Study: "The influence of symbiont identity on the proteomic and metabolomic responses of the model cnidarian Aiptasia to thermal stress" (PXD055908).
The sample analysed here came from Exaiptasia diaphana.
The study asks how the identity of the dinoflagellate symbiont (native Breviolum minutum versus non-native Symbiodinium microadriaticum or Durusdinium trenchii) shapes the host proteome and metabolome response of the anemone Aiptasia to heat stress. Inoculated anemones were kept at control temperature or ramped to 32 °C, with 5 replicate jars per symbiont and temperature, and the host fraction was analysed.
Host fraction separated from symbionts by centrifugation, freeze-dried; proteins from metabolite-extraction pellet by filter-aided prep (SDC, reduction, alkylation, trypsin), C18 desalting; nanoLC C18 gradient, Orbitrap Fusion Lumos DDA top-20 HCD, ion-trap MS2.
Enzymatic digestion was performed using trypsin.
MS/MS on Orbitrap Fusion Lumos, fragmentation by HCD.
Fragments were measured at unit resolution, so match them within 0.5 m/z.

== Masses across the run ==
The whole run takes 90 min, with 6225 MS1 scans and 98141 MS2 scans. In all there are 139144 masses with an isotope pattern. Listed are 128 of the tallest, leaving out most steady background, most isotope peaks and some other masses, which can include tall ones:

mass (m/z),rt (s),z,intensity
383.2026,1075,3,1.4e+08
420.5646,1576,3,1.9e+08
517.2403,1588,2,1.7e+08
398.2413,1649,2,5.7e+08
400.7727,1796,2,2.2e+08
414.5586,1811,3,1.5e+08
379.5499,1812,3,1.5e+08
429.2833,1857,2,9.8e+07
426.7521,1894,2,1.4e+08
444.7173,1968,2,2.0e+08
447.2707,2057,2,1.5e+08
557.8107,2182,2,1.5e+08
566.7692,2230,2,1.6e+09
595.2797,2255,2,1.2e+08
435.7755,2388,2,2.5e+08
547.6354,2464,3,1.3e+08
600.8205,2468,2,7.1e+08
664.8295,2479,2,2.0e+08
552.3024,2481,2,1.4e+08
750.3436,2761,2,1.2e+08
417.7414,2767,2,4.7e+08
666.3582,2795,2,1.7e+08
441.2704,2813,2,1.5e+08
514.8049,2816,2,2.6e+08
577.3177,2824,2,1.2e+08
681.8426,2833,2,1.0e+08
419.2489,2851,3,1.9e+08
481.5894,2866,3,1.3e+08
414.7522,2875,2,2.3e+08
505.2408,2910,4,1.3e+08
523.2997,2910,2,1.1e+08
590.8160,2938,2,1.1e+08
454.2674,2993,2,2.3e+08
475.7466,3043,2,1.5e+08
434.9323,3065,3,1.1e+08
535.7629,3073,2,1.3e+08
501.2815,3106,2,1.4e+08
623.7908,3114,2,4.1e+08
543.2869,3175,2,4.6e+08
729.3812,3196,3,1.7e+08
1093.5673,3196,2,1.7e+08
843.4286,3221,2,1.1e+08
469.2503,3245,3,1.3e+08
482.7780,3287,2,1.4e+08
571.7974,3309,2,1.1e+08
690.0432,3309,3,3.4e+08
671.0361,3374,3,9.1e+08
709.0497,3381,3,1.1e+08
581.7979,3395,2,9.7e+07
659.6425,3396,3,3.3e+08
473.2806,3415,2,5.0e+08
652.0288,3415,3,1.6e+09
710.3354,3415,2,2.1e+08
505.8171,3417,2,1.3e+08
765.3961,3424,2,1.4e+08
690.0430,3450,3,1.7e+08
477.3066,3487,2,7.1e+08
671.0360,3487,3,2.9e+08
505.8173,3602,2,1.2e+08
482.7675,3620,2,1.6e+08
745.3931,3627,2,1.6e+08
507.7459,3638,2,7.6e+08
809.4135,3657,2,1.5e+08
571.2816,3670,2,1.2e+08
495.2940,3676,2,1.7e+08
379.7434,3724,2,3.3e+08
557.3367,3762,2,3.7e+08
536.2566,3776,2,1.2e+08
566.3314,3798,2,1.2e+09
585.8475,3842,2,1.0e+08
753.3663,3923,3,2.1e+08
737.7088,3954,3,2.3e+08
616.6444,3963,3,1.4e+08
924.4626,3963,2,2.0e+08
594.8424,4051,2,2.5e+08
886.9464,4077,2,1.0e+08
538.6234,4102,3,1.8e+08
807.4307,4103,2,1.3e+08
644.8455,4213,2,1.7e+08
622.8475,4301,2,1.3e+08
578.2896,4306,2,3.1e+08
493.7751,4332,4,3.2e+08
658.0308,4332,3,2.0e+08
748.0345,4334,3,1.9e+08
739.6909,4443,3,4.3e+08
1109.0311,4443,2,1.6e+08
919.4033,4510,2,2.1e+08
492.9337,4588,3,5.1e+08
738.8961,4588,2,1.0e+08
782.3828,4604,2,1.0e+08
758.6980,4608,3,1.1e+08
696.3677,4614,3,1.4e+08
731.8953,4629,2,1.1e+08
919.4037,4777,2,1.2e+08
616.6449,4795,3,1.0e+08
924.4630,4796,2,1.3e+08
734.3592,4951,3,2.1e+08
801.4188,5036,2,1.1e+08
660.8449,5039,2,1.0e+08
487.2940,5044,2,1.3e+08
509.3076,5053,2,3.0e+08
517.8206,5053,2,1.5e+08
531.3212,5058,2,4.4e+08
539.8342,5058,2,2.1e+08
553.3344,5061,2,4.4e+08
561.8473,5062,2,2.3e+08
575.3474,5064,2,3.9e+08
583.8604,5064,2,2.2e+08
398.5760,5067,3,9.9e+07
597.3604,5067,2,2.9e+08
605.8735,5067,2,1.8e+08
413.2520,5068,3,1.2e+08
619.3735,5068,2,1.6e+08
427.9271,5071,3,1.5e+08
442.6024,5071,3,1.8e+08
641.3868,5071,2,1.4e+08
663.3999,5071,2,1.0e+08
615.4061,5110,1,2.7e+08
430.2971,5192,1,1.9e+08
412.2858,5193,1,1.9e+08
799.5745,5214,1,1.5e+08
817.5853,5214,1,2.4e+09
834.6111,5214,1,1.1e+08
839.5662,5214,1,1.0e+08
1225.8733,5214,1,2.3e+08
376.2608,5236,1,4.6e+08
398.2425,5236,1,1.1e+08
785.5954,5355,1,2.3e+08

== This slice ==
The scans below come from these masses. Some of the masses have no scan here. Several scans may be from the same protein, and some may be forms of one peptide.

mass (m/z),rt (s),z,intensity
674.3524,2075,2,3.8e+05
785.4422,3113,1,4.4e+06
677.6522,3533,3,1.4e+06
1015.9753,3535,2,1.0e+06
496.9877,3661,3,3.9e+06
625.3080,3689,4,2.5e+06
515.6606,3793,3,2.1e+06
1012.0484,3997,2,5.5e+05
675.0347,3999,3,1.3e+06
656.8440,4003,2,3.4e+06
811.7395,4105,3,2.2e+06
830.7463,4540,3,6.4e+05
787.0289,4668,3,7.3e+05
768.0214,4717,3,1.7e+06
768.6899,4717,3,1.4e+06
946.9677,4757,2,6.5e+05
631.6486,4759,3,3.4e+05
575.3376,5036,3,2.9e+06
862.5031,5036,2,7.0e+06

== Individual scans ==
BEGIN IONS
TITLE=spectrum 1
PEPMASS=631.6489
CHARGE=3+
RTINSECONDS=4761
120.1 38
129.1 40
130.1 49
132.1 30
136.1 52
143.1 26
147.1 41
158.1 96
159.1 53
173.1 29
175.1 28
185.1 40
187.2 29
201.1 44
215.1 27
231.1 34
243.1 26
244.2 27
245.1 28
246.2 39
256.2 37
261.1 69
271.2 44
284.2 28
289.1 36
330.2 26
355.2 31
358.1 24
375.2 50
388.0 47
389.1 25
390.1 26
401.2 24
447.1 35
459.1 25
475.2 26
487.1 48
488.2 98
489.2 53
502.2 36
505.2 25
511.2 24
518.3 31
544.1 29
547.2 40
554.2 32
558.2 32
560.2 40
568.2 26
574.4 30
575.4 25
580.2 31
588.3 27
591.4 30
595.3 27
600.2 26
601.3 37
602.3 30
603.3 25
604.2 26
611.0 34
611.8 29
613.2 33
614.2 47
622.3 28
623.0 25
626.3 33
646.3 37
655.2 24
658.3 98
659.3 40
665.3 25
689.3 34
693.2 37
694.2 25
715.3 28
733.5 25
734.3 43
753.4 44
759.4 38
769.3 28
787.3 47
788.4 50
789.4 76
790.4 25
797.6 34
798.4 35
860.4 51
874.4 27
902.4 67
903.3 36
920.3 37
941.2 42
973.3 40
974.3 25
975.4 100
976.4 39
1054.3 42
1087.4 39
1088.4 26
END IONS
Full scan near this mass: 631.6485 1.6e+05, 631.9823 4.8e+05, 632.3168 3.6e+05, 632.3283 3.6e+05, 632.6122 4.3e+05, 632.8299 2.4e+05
Candidates:
  AEYTDLINADEGLIEAR 0.99
Source protein: Uncharacterized protein (A0A913XIE3)
What each peak is: 175.1: y1, 246.2: y2, 375.2: y3, 488.2: y4, 601.3: y5, 658.3: y6, 787.3: y7, 902.4: y8, 973.3: y9, 1087.4: y10, 544.1: y10^2, 715.3: y13^2, 580.2: b5, 693.2: b6, 920.3: b8, 554.2: b10^2, 860.4: b16^2, 358.1: y3-NH3, 173.1: a2, 136.1: imm. Y, 659.3: y6 isotope, 903.3: y8 isotope, 974.3: y9 isotope, 1088.4: y10 isotope

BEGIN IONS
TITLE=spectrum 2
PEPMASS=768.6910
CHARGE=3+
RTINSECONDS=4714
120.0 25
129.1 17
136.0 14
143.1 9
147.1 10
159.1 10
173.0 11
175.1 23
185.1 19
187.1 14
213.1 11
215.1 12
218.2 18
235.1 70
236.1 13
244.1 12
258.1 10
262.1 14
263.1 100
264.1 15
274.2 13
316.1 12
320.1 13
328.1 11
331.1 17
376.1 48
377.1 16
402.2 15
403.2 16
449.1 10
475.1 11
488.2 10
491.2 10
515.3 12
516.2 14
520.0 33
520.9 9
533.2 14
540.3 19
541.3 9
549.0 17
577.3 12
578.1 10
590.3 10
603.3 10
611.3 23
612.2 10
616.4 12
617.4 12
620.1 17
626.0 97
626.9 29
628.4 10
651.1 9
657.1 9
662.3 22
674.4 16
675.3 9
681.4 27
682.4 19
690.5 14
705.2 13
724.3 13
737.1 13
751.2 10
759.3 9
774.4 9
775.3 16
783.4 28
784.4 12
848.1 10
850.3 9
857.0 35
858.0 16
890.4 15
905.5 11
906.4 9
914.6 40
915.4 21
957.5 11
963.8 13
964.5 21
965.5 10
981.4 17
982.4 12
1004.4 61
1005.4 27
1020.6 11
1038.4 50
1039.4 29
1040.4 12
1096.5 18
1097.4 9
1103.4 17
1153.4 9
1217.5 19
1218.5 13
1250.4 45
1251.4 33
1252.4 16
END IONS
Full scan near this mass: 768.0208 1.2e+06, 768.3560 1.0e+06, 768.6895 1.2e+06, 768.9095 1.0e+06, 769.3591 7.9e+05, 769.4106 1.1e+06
Candidates:
  DFLVDFGEEPDGPC[+57.0215]LAHEVR at M+2 0.99
Source protein: Methanethiol oxidase (A0A913X4R7)
What each peak is: 175.1: y1, 274.2: y2, 403.2: y3, 540.3: y4, 611.3: y5, 724.3: y6, 981.4: y8, 1038.4: y9, 520.0: y9^2, 1153.4: y10, 577.3: y10^2, 1250.4: y11, 626.0: y11^2, 690.5: y12^2, 783.4: y14^2, 857.0: y15^2, 914.6: y16^2, 1020.6: y18^2, 263.1: b2, 376.1: b3, 475.1: b4, 590.3: b5, 235.1: a2, 120.0: imm. F, 377.1: b3 isotope, 612.2: y5 isotope, 982.4: y8 isotope, 1039.4: y9 isotope, 1251.4: y11 isotope

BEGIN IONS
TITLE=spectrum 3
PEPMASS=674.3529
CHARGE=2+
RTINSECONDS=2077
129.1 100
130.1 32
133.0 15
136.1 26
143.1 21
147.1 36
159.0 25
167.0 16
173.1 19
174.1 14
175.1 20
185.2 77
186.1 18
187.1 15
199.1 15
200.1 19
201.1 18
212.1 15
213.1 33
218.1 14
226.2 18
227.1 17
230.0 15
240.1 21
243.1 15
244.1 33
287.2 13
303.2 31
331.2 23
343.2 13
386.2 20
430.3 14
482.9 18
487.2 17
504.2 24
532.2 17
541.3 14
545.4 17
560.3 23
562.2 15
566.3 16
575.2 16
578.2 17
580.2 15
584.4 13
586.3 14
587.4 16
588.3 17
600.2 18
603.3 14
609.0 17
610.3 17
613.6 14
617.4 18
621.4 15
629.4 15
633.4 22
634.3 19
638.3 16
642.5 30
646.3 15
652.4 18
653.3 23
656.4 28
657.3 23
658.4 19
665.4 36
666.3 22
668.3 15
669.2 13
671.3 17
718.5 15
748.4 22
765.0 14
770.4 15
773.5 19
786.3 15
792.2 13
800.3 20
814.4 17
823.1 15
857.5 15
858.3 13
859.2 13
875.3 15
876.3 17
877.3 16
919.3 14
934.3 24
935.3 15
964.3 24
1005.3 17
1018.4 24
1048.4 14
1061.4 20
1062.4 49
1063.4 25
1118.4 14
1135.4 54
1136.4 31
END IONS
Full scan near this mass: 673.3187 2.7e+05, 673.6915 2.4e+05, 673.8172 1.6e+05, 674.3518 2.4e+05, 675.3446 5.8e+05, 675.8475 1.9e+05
Candidates:
  IVSNGEC[+57.0215]TGVAIK 0.90
  IVSNGEC[+57.0215]TGVIAK 0.05
Source protein: Integrin beta (A0A913WWA3)
What each peak is for the first candidate: 147.1: y1, 331.2: y3, 430.3: y4, 487.2: y5, 588.3: y6, 748.4: y7, 934.3: y9, 1048.4: y10, 1135.4: y11, 213.1: b2, 600.2: b6, 129.1: y1-H2O, 243.1: y2-NH3, 185.2: a2, 386.2: a4, 665.4: precursor-H2O^2, 935.3: y9 isotope, 1136.4: y11 isotope

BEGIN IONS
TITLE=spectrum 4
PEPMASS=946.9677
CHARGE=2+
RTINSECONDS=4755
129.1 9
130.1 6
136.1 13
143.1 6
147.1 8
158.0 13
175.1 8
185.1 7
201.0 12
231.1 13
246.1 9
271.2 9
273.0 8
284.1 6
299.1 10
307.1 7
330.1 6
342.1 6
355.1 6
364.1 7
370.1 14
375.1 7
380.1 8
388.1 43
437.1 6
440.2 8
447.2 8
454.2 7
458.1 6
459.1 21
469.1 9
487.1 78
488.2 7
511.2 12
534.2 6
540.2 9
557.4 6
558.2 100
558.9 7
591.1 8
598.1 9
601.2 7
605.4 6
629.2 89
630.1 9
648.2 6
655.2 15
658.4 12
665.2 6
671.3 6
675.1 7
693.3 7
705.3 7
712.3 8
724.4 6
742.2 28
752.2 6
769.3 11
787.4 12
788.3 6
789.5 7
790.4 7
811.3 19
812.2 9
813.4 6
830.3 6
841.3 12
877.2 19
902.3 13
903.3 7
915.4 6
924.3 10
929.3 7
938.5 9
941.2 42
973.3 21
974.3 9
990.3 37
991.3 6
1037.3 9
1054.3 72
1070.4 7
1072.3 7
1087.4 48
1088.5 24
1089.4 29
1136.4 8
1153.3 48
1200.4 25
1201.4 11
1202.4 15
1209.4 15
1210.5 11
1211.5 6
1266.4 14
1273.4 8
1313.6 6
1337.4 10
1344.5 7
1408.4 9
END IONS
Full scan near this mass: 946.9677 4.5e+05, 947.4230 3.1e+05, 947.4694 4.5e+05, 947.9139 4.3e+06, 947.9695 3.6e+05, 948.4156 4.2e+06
Same neutral mass as scan 1, at another charge and at about the same time. The peaks in common include that scan's y2, y3, y5, y6, y7, y8, y9 and y10.
Candidates:
  AEYTDLINADEGLIEAR 0.99
Source protein: Uncharacterized protein (A0A913XIE3)
What each peak is: 175.1: y1, 246.1: y2, 375.1: y3, 601.2: y5, 658.4: y6, 787.4: y7, 902.3: y8, 973.3: y9, 487.1: y9^2, 1087.4: y10, 1200.4: y11, 1313.6: y12, 201.0: b2, 364.1: b3, 693.3: b6, 158.0: y1-NH3, 769.3: y7-H2O, 1070.4: y10-NH3, 447.2: b4-H2O, 675.1: b6-H2O, 1089.4: b10-NH3, 437.1: a4, 665.2: a6, 136.1: imm. Y, 1088.5: y10 isotope, 1201.4: y11 isotope

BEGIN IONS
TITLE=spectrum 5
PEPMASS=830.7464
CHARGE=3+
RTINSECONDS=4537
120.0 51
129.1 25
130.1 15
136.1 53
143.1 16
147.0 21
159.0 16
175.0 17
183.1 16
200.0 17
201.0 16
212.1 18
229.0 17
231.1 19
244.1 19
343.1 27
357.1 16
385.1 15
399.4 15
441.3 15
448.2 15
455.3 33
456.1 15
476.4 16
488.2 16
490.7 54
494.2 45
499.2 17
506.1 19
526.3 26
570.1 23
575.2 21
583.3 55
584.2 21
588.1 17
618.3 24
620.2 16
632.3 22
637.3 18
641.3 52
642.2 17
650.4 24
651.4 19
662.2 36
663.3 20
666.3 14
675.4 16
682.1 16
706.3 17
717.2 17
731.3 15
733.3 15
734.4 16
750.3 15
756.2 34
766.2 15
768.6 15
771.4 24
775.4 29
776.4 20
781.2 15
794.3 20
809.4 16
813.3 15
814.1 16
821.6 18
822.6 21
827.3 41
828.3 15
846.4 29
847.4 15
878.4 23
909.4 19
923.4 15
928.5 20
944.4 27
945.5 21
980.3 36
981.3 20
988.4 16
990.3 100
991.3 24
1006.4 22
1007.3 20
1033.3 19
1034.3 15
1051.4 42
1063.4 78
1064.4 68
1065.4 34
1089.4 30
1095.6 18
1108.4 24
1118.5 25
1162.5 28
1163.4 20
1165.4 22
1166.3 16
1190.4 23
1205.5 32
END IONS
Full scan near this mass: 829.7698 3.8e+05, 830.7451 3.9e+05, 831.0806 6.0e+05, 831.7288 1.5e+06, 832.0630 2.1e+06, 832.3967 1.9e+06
Candidates:
  FLH[+57.0215]DPNQAQGYVGC[+57.0215]ALSSTIVR 0.45
  [+57.0215]-FLHDPNQAQGYVGC[+57.0215]ALSSTIVR 0.15
  FLHD[+57.0215]PNQAQGYVGC[+57.0215]ALSSTIVR 0.10
Source protein: Methanethiol oxidase (A0A913X4R7), if the peptide is right
What each peak is for the first candidate: 175.0: y1, 488.2: y4, 575.2: y5, 662.2: y6, 775.4: y7, 846.4: y8, 1006.4: y9, 1063.4: y10, 1162.5: y11, 756.2: y14^2, 570.1: b4, 781.2: b6, 909.4: b7, 980.3: b8, 490.7: b8^2, 1108.4: b9, 1165.4: b10, 583.3: b10^2, 988.4: y9-H2O, 455.3: b7^2 or b3, 120.0: imm. F, 136.1: imm. Y, 847.4: y8 isotope, 981.3: b8 isotope, 1163.4: y11 isotope, 1166.3: b10 isotope

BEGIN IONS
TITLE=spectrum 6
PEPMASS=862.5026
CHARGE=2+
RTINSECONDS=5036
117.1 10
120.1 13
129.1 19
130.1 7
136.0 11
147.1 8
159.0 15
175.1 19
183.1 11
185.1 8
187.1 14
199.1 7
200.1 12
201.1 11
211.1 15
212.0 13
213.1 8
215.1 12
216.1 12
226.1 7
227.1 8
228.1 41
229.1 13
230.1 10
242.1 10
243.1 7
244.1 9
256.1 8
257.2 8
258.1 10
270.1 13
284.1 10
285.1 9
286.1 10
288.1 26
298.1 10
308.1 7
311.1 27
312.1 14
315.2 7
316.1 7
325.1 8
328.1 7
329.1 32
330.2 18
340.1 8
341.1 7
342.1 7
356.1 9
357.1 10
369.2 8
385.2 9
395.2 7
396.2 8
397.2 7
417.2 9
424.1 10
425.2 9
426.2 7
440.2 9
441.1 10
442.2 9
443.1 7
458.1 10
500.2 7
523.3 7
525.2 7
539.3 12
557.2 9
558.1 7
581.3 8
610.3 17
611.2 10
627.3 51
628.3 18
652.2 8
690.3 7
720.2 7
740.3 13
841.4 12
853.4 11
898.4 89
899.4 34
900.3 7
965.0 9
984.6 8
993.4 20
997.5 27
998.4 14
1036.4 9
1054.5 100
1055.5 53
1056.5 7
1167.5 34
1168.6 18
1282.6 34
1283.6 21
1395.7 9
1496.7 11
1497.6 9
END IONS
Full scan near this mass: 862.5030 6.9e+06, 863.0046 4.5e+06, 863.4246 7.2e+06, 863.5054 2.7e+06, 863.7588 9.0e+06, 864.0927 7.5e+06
Candidates:
  VQTIDLGVGTIPLEIR 0.99
Source protein: Methanethiol oxidase (A0A913X4R7)
What each peak is: 175.1: y1, 288.1: y2, 417.2: y3, 627.3: y5, 740.3: y6, 841.4: y7, 898.4: y8, 997.5: y9, 1054.5: y10, 1167.5: y11, 1282.6: y12, 1395.7: y13, 1496.7: y14, 228.1: b2, 329.1: b3, 442.2: b4, 557.2: b5, 984.6: b10, 270.1: y2-H2O, 610.3: y5-NH3, 211.1: b2-NH3, 311.1: b3-H2O, 424.1: b4-H2O, 652.2: b6-H2O, 200.1: a2, 853.4: precursor-H2O^2, 628.3: y5 isotope, 899.4: y8 isotope, 998.4: y9 isotope, 1055.5: y10 isotope, 1168.6: y11 isotope, 1283.6: y12 isotope, 1497.6: y14 isotope

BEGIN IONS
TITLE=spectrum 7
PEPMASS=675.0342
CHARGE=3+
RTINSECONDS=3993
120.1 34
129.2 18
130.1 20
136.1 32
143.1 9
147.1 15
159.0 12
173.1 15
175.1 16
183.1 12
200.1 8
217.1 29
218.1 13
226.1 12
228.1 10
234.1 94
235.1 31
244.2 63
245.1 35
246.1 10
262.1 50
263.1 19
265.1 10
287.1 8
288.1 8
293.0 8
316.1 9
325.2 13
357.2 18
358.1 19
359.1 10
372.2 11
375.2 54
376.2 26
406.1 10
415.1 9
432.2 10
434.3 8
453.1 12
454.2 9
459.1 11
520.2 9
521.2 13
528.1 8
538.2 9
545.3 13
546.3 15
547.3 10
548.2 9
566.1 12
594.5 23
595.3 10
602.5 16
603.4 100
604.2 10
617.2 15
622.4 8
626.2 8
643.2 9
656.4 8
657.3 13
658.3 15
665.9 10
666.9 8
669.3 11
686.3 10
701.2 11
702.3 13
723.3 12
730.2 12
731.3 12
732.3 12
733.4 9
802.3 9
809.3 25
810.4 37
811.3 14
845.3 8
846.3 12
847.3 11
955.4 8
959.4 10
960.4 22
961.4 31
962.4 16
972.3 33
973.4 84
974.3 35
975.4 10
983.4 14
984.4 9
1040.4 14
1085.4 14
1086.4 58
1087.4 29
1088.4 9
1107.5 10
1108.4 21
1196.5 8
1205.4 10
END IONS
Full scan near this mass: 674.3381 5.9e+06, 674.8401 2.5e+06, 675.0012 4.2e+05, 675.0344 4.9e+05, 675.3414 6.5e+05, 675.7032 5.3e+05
Candidates:
  YEPINPIGVGPTVQVSPQK 0.85
Source protein: Integrin beta (A0A913WWA3)
What each peak is: 147.1: y1, 459.1: y4, 686.3: y6, 1196.5: y12, 293.0: b2, 617.2: b5, 130.1: y1-NH3, 810.4: b7-NH3, 265.1: a2, 372.2: y3 or b3-H2O, 521.2: y10^2 or b10^2, 983.4: b9 or y9, 1040.4: y10 or b10, 136.1: imm. Y, 811.3: b7-NH3 isotope

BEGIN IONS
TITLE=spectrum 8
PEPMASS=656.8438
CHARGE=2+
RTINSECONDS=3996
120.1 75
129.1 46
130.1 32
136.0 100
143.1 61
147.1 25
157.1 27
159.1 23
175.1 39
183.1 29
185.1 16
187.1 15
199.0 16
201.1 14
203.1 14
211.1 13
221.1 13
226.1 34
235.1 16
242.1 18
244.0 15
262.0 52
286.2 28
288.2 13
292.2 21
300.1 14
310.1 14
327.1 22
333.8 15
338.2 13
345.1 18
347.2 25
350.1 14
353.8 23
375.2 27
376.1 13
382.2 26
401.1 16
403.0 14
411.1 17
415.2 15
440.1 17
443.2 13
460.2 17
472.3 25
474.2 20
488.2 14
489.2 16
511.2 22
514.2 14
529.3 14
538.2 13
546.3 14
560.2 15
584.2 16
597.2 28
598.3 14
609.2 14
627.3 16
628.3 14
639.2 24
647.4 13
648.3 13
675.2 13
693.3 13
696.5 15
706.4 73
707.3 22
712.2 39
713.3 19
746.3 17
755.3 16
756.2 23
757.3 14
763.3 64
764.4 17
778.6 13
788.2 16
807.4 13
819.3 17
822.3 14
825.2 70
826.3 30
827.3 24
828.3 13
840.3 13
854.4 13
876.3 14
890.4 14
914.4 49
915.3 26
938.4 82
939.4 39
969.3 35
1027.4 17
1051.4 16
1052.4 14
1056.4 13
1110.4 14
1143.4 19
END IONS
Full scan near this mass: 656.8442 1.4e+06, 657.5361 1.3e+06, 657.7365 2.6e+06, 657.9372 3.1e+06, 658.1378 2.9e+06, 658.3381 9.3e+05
Candidates:
  GGFILIDGETYK 0.99
Source protein: Methanethiol oxidase (A0A913X4R7)
What each peak is: 147.1: y1, 310.1: y2, 411.1: y3, 597.2: y5, 712.2: y6, 825.2: y7, 938.4: y8, 1051.4: y9, 262.0: b3, 375.2: b4, 488.2: b5, 129.1: y1-H2O, 244.0: b3-H2O, 460.2: a5, 120.1: imm. F, 136.0: imm. Y, 598.3: y5 isotope, 713.3: y6 isotope, 826.3: y7 isotope, 939.4: y8 isotope

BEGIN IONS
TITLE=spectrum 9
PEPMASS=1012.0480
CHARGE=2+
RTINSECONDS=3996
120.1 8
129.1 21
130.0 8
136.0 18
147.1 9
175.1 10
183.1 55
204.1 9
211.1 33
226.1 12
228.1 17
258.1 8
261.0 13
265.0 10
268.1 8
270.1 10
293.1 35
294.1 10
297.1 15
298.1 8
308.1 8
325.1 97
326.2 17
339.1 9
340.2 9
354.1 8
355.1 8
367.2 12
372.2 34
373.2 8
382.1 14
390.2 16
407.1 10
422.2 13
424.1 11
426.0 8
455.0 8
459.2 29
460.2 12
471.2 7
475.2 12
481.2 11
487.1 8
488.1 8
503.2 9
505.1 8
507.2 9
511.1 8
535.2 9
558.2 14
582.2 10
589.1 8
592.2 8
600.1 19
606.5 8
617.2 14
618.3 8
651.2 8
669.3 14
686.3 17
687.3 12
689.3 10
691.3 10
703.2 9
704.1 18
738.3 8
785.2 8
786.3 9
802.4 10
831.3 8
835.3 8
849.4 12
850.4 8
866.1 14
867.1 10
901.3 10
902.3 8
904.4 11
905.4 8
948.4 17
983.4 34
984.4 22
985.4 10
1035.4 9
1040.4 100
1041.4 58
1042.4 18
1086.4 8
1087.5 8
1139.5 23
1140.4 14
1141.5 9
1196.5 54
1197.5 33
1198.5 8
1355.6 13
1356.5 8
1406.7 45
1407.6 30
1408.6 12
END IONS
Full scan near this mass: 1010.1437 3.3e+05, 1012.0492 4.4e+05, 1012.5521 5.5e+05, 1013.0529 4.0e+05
Same neutral mass as scan 7, in a different charge state and at about the same time. Shared peaks include scan 7's b2, b5, y1, y4, y6 and y12.
Candidates:
  YEPINPIGVGPTVQVSPQK 0.99
Source protein: Integrin beta (A0A913WWA3)
What each peak is: 147.1: y1, 372.2: y3, 459.2: y4, 558.2: y5, 686.3: y6, 785.2: y7, 1040.4: y10, 1139.5: y11, 1196.5: y12, 1406.7: y14, 293.1: b2, 390.2: b3, 503.2: b4, 617.2: b5, 354.1: y3-H2O, 355.1: y3-NH3, 600.1: b5-NH3, 265.0: a2, 475.2: a4, 589.1: a5, 983.4: y9 or b9, 373.2: y3 isotope, 460.2: y4 isotope, 618.3: b5 isotope, 1041.4: y10 isotope, 1140.4: y11 isotope, 1197.5: y12 isotope, 1407.6: y14 isotope

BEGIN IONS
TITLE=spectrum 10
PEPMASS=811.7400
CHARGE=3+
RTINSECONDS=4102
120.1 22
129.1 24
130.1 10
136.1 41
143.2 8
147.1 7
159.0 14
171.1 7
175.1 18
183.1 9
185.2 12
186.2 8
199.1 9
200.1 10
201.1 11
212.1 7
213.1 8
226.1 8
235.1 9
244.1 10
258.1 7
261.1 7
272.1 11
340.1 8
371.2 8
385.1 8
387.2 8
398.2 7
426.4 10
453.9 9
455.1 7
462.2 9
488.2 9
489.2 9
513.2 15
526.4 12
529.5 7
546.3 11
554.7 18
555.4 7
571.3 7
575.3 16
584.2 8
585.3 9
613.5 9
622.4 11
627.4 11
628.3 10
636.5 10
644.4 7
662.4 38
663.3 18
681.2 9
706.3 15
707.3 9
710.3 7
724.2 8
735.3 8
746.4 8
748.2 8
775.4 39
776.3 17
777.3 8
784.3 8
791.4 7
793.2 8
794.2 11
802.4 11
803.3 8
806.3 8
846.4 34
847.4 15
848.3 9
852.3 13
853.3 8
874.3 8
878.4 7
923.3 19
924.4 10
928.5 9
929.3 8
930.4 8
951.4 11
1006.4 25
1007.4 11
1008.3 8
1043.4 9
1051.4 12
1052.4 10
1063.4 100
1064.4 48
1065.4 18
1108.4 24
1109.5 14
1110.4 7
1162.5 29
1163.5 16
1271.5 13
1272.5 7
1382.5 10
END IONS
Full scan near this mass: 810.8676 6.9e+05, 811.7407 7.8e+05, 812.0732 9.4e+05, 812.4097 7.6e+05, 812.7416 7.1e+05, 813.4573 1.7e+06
Candidates:
  FLHDPNQAQGYVGC[+57.0215]ALSSTIVR 0.99
Source protein: Methanethiol oxidase (A0A913X4R7)
What each peak is: 175.1: y1, 387.2: y3, 488.2: y4, 575.3: y5, 662.4: y6, 775.4: y7, 846.4: y8, 1006.4: y9, 1063.4: y10, 1162.5: y11, 1382.5: y13, 791.4: y15^2, 261.1: b2, 398.2: b3, 513.2: b4, 724.2: b6, 852.3: b7, 923.3: b8, 462.2: b8^2, 1051.4: b9, 526.4: b9^2, 1108.4: b10, 554.7: b10^2, 1271.5: b11, 636.5: b11^2, 794.2: b14^2, 930.4: b17^2, 644.4: y6-H2O, 627.4: b11-H2O^2, 120.1: imm. F, 136.1: imm. Y, 776.3: y7 isotope, 847.4: y8 isotope, 853.3: b7 isotope, 924.4: b8 isotope, 1007.4: y9 isotope, 1052.4: b9 isotope, 1064.4: y10 isotope, 1109.5: b10 isotope, 1163.5: y11 isotope, 1272.5: b11 isotope

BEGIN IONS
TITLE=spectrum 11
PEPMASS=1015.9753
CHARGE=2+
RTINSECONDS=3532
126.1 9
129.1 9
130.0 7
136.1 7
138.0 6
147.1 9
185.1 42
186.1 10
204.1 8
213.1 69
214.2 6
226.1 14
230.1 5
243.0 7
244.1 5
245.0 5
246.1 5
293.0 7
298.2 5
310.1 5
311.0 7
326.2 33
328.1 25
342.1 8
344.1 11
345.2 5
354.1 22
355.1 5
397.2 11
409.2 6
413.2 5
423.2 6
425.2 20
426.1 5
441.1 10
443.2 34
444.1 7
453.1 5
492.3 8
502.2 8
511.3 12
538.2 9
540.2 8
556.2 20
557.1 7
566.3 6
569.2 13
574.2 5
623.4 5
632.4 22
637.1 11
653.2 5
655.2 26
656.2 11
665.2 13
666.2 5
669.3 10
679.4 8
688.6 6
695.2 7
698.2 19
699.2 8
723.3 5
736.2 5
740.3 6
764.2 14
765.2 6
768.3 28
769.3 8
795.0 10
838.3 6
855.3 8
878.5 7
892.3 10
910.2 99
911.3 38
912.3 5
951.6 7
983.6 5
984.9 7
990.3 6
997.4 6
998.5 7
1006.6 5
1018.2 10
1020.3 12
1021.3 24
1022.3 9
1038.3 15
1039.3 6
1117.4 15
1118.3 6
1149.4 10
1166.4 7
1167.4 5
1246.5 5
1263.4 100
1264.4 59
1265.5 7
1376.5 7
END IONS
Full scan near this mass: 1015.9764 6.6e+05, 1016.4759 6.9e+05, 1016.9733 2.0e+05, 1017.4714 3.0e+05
Candidates:
  VIDDPDLPQQPDEC[+57.0215]YVK 0.99
Source protein: Methanethiol oxidase (A0A913X4R7)
What each peak is: 147.1: y1, 246.1: y2, 409.2: y3, 569.2: y4, 698.2: y5, 910.2: y7, 1038.3: y8, 1166.4: y9, 1263.4: y10, 632.4: y10^2, 1376.5: y11, 795.0: y13^2, 213.1: b2, 328.1: b3, 443.2: b4, 540.2: b5, 655.2: b6, 768.3: b7, 129.1: y1-H2O, 892.3: y7-H2O, 1020.3: y8-H2O, 1021.3: y8-NH3, 1149.4: y9-NH3, 1246.5: y10-NH3, 310.1: b3-H2O, 425.2: b4-H2O, 637.1: b6-H2O, 185.1: a2, 740.3: a7, 136.1: imm. Y, 426.1: b4-H2O isotope, 444.1: b4 isotope, 656.2: b6 isotope, 699.2: y5 isotope, 769.3: b7 isotope, 911.3: y7 isotope, 1022.3: y8-NH3 isotope, 1039.3: y8 isotope, 1167.4: y9 isotope, 1264.4: y10 isotope

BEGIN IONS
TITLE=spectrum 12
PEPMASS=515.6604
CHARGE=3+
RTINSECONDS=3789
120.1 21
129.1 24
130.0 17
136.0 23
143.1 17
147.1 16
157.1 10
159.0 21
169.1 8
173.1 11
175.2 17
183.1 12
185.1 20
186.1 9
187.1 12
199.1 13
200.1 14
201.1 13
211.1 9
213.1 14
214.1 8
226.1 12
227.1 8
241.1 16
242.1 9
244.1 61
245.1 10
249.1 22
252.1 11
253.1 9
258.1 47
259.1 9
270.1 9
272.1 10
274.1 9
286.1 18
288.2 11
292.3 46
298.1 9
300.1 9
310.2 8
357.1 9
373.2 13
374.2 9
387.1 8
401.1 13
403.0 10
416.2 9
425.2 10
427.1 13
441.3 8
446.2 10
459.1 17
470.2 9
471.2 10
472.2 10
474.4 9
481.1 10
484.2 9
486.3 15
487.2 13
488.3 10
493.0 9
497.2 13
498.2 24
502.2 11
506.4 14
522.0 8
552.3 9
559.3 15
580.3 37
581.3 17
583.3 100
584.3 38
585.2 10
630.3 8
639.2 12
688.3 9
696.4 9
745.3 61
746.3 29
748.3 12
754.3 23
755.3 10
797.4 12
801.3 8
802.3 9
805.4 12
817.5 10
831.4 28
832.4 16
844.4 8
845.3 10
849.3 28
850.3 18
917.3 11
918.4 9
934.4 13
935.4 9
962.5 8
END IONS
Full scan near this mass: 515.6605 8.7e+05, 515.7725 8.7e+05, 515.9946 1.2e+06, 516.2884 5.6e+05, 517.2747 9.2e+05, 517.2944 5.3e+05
Candidates:
  [+57.0215]-LRPGVPATIPLVVR 0.35
Source protein: Integrin beta (A0A913WWA3), if the peptide is right
What each peak is: 175.2: y1, 274.1: y2, 373.2: y3, 486.3: y4, 244.1: y4^2, 583.3: y5, 292.3: y5^2, 696.4: y6, 797.4: y7, 481.1: b4, 580.3: b5, 748.3: b7, 849.3: b8, 425.2: b8^2, 962.5: b9, 143.1: a1, 581.3: b5 isotope, 584.3: y5 isotope, 850.3: b8 isotope

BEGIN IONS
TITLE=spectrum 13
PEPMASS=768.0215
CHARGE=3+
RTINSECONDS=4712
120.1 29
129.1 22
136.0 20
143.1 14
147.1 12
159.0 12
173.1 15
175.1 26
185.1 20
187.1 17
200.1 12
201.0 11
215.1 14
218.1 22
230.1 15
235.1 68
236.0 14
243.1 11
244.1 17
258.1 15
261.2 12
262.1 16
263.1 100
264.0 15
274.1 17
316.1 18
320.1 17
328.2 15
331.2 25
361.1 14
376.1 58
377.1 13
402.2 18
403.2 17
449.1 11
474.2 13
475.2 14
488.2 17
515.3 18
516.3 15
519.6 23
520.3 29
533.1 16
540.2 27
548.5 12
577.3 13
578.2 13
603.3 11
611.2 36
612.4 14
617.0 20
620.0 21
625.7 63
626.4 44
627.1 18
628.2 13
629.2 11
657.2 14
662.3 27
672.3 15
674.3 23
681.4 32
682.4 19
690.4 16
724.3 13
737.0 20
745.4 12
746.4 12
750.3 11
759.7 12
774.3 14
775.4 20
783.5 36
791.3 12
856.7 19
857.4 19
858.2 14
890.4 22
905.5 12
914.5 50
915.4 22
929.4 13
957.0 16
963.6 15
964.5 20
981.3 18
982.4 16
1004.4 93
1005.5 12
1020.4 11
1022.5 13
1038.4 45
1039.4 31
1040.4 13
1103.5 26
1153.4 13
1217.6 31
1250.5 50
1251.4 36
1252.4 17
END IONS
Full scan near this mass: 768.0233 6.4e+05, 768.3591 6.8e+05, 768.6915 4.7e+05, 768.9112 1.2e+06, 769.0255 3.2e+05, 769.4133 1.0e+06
Candidates:
  DFLVDFGEEPDGPC[+57.0215]LAHEVR 0.99
Source protein: Methanethiol oxidase (A0A913X4R7)
What each peak is: 175.1: y1, 274.1: y2, 403.2: y3, 540.2: y4, 611.2: y5, 724.3: y6, 1038.4: y9, 577.3: y10^2, 1250.5: y11, 625.7: y11^2, 690.4: y12^2, 783.5: y14^2, 914.5: y16^2, 263.1: b2, 376.1: b3, 475.2: b4, 235.1: a2, 1020.4: y18^2 or y9-H2O, 120.1: imm. F, 377.1: b3 isotope, 612.4: y5 isotope, 1039.4: y9 isotope, 1251.4: y11 isotope

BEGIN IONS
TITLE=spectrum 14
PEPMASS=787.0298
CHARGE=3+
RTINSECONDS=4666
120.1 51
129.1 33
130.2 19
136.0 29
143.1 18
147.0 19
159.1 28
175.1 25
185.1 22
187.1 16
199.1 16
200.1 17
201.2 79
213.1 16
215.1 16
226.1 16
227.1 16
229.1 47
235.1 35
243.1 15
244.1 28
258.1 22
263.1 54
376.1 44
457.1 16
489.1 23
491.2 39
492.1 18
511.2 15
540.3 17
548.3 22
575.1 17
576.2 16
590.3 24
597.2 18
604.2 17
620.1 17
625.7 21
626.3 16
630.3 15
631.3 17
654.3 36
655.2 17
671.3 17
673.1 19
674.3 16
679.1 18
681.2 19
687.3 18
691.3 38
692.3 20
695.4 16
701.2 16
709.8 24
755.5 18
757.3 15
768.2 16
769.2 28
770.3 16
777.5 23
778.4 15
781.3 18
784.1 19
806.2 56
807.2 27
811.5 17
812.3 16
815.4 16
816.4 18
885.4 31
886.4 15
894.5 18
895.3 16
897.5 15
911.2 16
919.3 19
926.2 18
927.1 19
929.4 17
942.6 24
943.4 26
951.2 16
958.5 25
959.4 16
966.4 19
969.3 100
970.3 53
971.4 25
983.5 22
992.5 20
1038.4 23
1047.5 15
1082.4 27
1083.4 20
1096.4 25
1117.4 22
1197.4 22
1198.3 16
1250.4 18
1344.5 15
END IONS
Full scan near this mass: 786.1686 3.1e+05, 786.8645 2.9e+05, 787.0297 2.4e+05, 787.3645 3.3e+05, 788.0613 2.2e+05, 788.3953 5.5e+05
Candidates:
  DFLVDFGEEPDGPC[+57.0215]LAH[+57.0215]EVR 0.35
  DFLVDFGEEPDGPC[+57.0215]LAHE[+57.0215]VR 0.15
  DFLVDFGEEPD[+57.0215]GPC[+57.0215]LAHEVR 0.05
  DFLVDFGE[+57.0215]EPDGPC[+57.0215]LAHEVR 0.05
Source protein: Methanethiol oxidase (A0A913X4R7), if the peptide is right
What each peak is for the first candidate: 175.1: y1, 597.2: y4, 1038.4: y8, 654.3: y11^2, 885.4: y15^2, 992.5: y17^2, 263.1: b2, 376.1: b3, 590.3: b5, 235.1: a2, 709.8: b13^2 or y12-H2O^2, 120.1: imm. F

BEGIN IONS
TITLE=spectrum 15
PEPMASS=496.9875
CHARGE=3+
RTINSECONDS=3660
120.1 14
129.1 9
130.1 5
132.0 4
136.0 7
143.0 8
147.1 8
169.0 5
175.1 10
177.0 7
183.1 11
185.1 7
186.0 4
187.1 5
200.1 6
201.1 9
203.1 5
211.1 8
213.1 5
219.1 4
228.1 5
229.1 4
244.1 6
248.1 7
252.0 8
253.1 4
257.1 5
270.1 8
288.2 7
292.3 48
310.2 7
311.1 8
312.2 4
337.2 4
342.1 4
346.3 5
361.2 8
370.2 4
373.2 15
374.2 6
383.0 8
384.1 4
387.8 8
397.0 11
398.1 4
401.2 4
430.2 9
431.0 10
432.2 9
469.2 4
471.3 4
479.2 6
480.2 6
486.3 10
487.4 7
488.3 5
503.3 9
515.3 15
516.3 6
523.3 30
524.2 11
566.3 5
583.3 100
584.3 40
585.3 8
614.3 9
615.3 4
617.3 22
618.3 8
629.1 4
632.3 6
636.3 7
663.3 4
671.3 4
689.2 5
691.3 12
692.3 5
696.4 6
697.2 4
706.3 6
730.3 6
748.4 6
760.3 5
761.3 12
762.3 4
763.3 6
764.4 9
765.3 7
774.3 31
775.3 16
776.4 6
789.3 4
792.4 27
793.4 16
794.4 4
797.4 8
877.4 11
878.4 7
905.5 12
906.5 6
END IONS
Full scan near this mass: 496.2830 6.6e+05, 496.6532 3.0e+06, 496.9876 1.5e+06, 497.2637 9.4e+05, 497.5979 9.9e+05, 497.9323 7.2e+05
Candidates:
  LRPGVPATIPLVVR at M+1 0.99
Source protein: Integrin beta (A0A913WWA3)
What each peak is: 175.1: y1, 373.2: y3, 486.3: y4, 583.3: y5, 292.3: y5^2, 696.4: y6, 797.4: y7, 270.1: b2, 523.3: b5, 311.1: b6^2, 691.3: b7, 792.4: b8, 397.0: b8^2, 905.5: b9, 566.3: y5-NH3, 774.3: b8-H2O, 524.2: b5 isotope, 584.3: y5 isotope, 692.3: b7 isotope, 775.3: b8-H2O isotope, 793.4: b8 isotope, 906.5: b9 isotope

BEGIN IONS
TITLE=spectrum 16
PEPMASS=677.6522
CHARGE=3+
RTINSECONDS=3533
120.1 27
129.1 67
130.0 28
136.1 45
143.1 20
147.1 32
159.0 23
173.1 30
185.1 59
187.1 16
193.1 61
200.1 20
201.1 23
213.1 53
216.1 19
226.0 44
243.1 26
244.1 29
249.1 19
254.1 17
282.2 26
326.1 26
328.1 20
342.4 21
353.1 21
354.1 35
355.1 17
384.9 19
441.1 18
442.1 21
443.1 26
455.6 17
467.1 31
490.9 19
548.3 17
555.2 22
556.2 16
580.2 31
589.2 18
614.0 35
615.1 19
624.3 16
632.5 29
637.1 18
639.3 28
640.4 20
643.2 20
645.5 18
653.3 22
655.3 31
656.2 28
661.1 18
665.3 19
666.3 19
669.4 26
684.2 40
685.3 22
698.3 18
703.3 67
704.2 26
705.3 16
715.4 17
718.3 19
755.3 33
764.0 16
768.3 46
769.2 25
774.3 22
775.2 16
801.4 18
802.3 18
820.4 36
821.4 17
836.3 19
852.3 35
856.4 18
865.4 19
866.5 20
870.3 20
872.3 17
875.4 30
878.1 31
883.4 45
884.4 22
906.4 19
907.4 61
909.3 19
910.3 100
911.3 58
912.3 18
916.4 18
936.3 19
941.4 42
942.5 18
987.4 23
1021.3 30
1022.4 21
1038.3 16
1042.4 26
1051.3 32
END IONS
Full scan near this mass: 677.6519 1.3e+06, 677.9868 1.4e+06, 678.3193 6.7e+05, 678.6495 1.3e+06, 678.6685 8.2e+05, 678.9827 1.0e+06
Same neutral mass as scan 11, in a different charge state and at about the same time. Recurring here: scan 11's b3, b4, b6, b7, y1, y5, y7 and y10^2.
Candidates:
  VIDDPDLPQQPDEC[+57.0215]YVK 0.99
Source protein: Methanethiol oxidase (A0A913X4R7)
What each peak is: 147.1: y1, 698.3: y5, 910.3: y7, 632.5: y10^2, 852.3: y14^2, 213.1: b2, 328.1: b3, 443.1: b4, 655.3: b6, 768.3: b7, 865.4: b8, 129.1: y1-H2O, 185.1: a2, 136.1: imm. Y, 769.2: b7 isotope, 911.3: y7 isotope

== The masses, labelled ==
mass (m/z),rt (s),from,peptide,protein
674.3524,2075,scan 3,IVSNGEC[+57.0215]TGVAIK,Integrin beta (A0A913WWA3)
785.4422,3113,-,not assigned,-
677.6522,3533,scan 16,VIDDPDLPQQPDEC[+57.0215]YVK,Methanethiol oxidase (A0A913X4R7)
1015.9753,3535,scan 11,VIDDPDLPQQPDEC[+57.0215]YVK,Methanethiol oxidase (A0A913X4R7)
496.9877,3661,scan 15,LRPGVPATIPLVVR at M+1,Integrin beta (A0A913WWA3)
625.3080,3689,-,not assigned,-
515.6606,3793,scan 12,[+57.0215]-LRPGVPATIPLVVR (only a guess),"Integrin beta (A0A913WWA3), if the peptide is right"
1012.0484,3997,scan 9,YEPINPIGVGPTVQVSPQK,Integrin beta (A0A913WWA3)
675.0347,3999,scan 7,YEPINPIGVGPTVQVSPQK,Integrin beta (A0A913WWA3)
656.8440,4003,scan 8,GGFILIDGETYK,Methanethiol oxidase (A0A913X4R7)
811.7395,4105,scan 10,FLHDPNQAQGYVGC[+57.0215]ALSSTIVR,Methanethiol oxidase (A0A913X4R7)
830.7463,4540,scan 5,FLH[+57.0215]DPNQAQGYVGC[+57.0215]ALSSTIVR (only a guess),"Methanethiol oxidase (A0A913X4R7), if the peptide is right"
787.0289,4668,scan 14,DFLVDFGEEPDGPC[+57.0215]LAH[+57.0215]EVR (only a guess),"Methanethiol oxidase (A0A913X4R7), if the peptide is right"
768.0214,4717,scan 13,DFLVDFGEEPDGPC[+57.0215]LAHEVR,Methanethiol oxidase (A0A913X4R7)
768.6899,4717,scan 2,DFLVDFGEEPDGPC[+57.0215]LAHEVR at M+2,Methanethiol oxidase (A0A913X4R7)
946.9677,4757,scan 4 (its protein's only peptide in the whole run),AEYTDLINADEGLIEAR,Uncharacterized protein (A0A913XIE3) (rests on one peptide)
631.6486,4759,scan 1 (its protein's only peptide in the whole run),AEYTDLINADEGLIEAR,Uncharacterized protein (A0A913XIE3) (rests on one peptide)
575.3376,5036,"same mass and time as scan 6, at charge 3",VQTIDLGVGTIPLEIR,Methanethiol oxidase (A0A913X4R7)
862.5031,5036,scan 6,VQTIDLGVGTIPLEIR,Methanethiol oxidase (A0A913X4R7)

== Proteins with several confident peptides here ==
- Scans 2, 6, 8, 10, 11, 13 and 16: 5 peptides of Methanethiol oxidase (A0A913X4R7). These scans cover residues 169-180, 247-284, 371-387 and 449-468 of its 480 residues. Scans 5 and 14 may belong here too.
- Scans 3, 7, 9 and 15: 3 peptides of Integrin beta (A0A913WWA3). These scans cover residues 77-95, 100-113 and 288-300 of its 686 residues. Scan 12 may belong here too.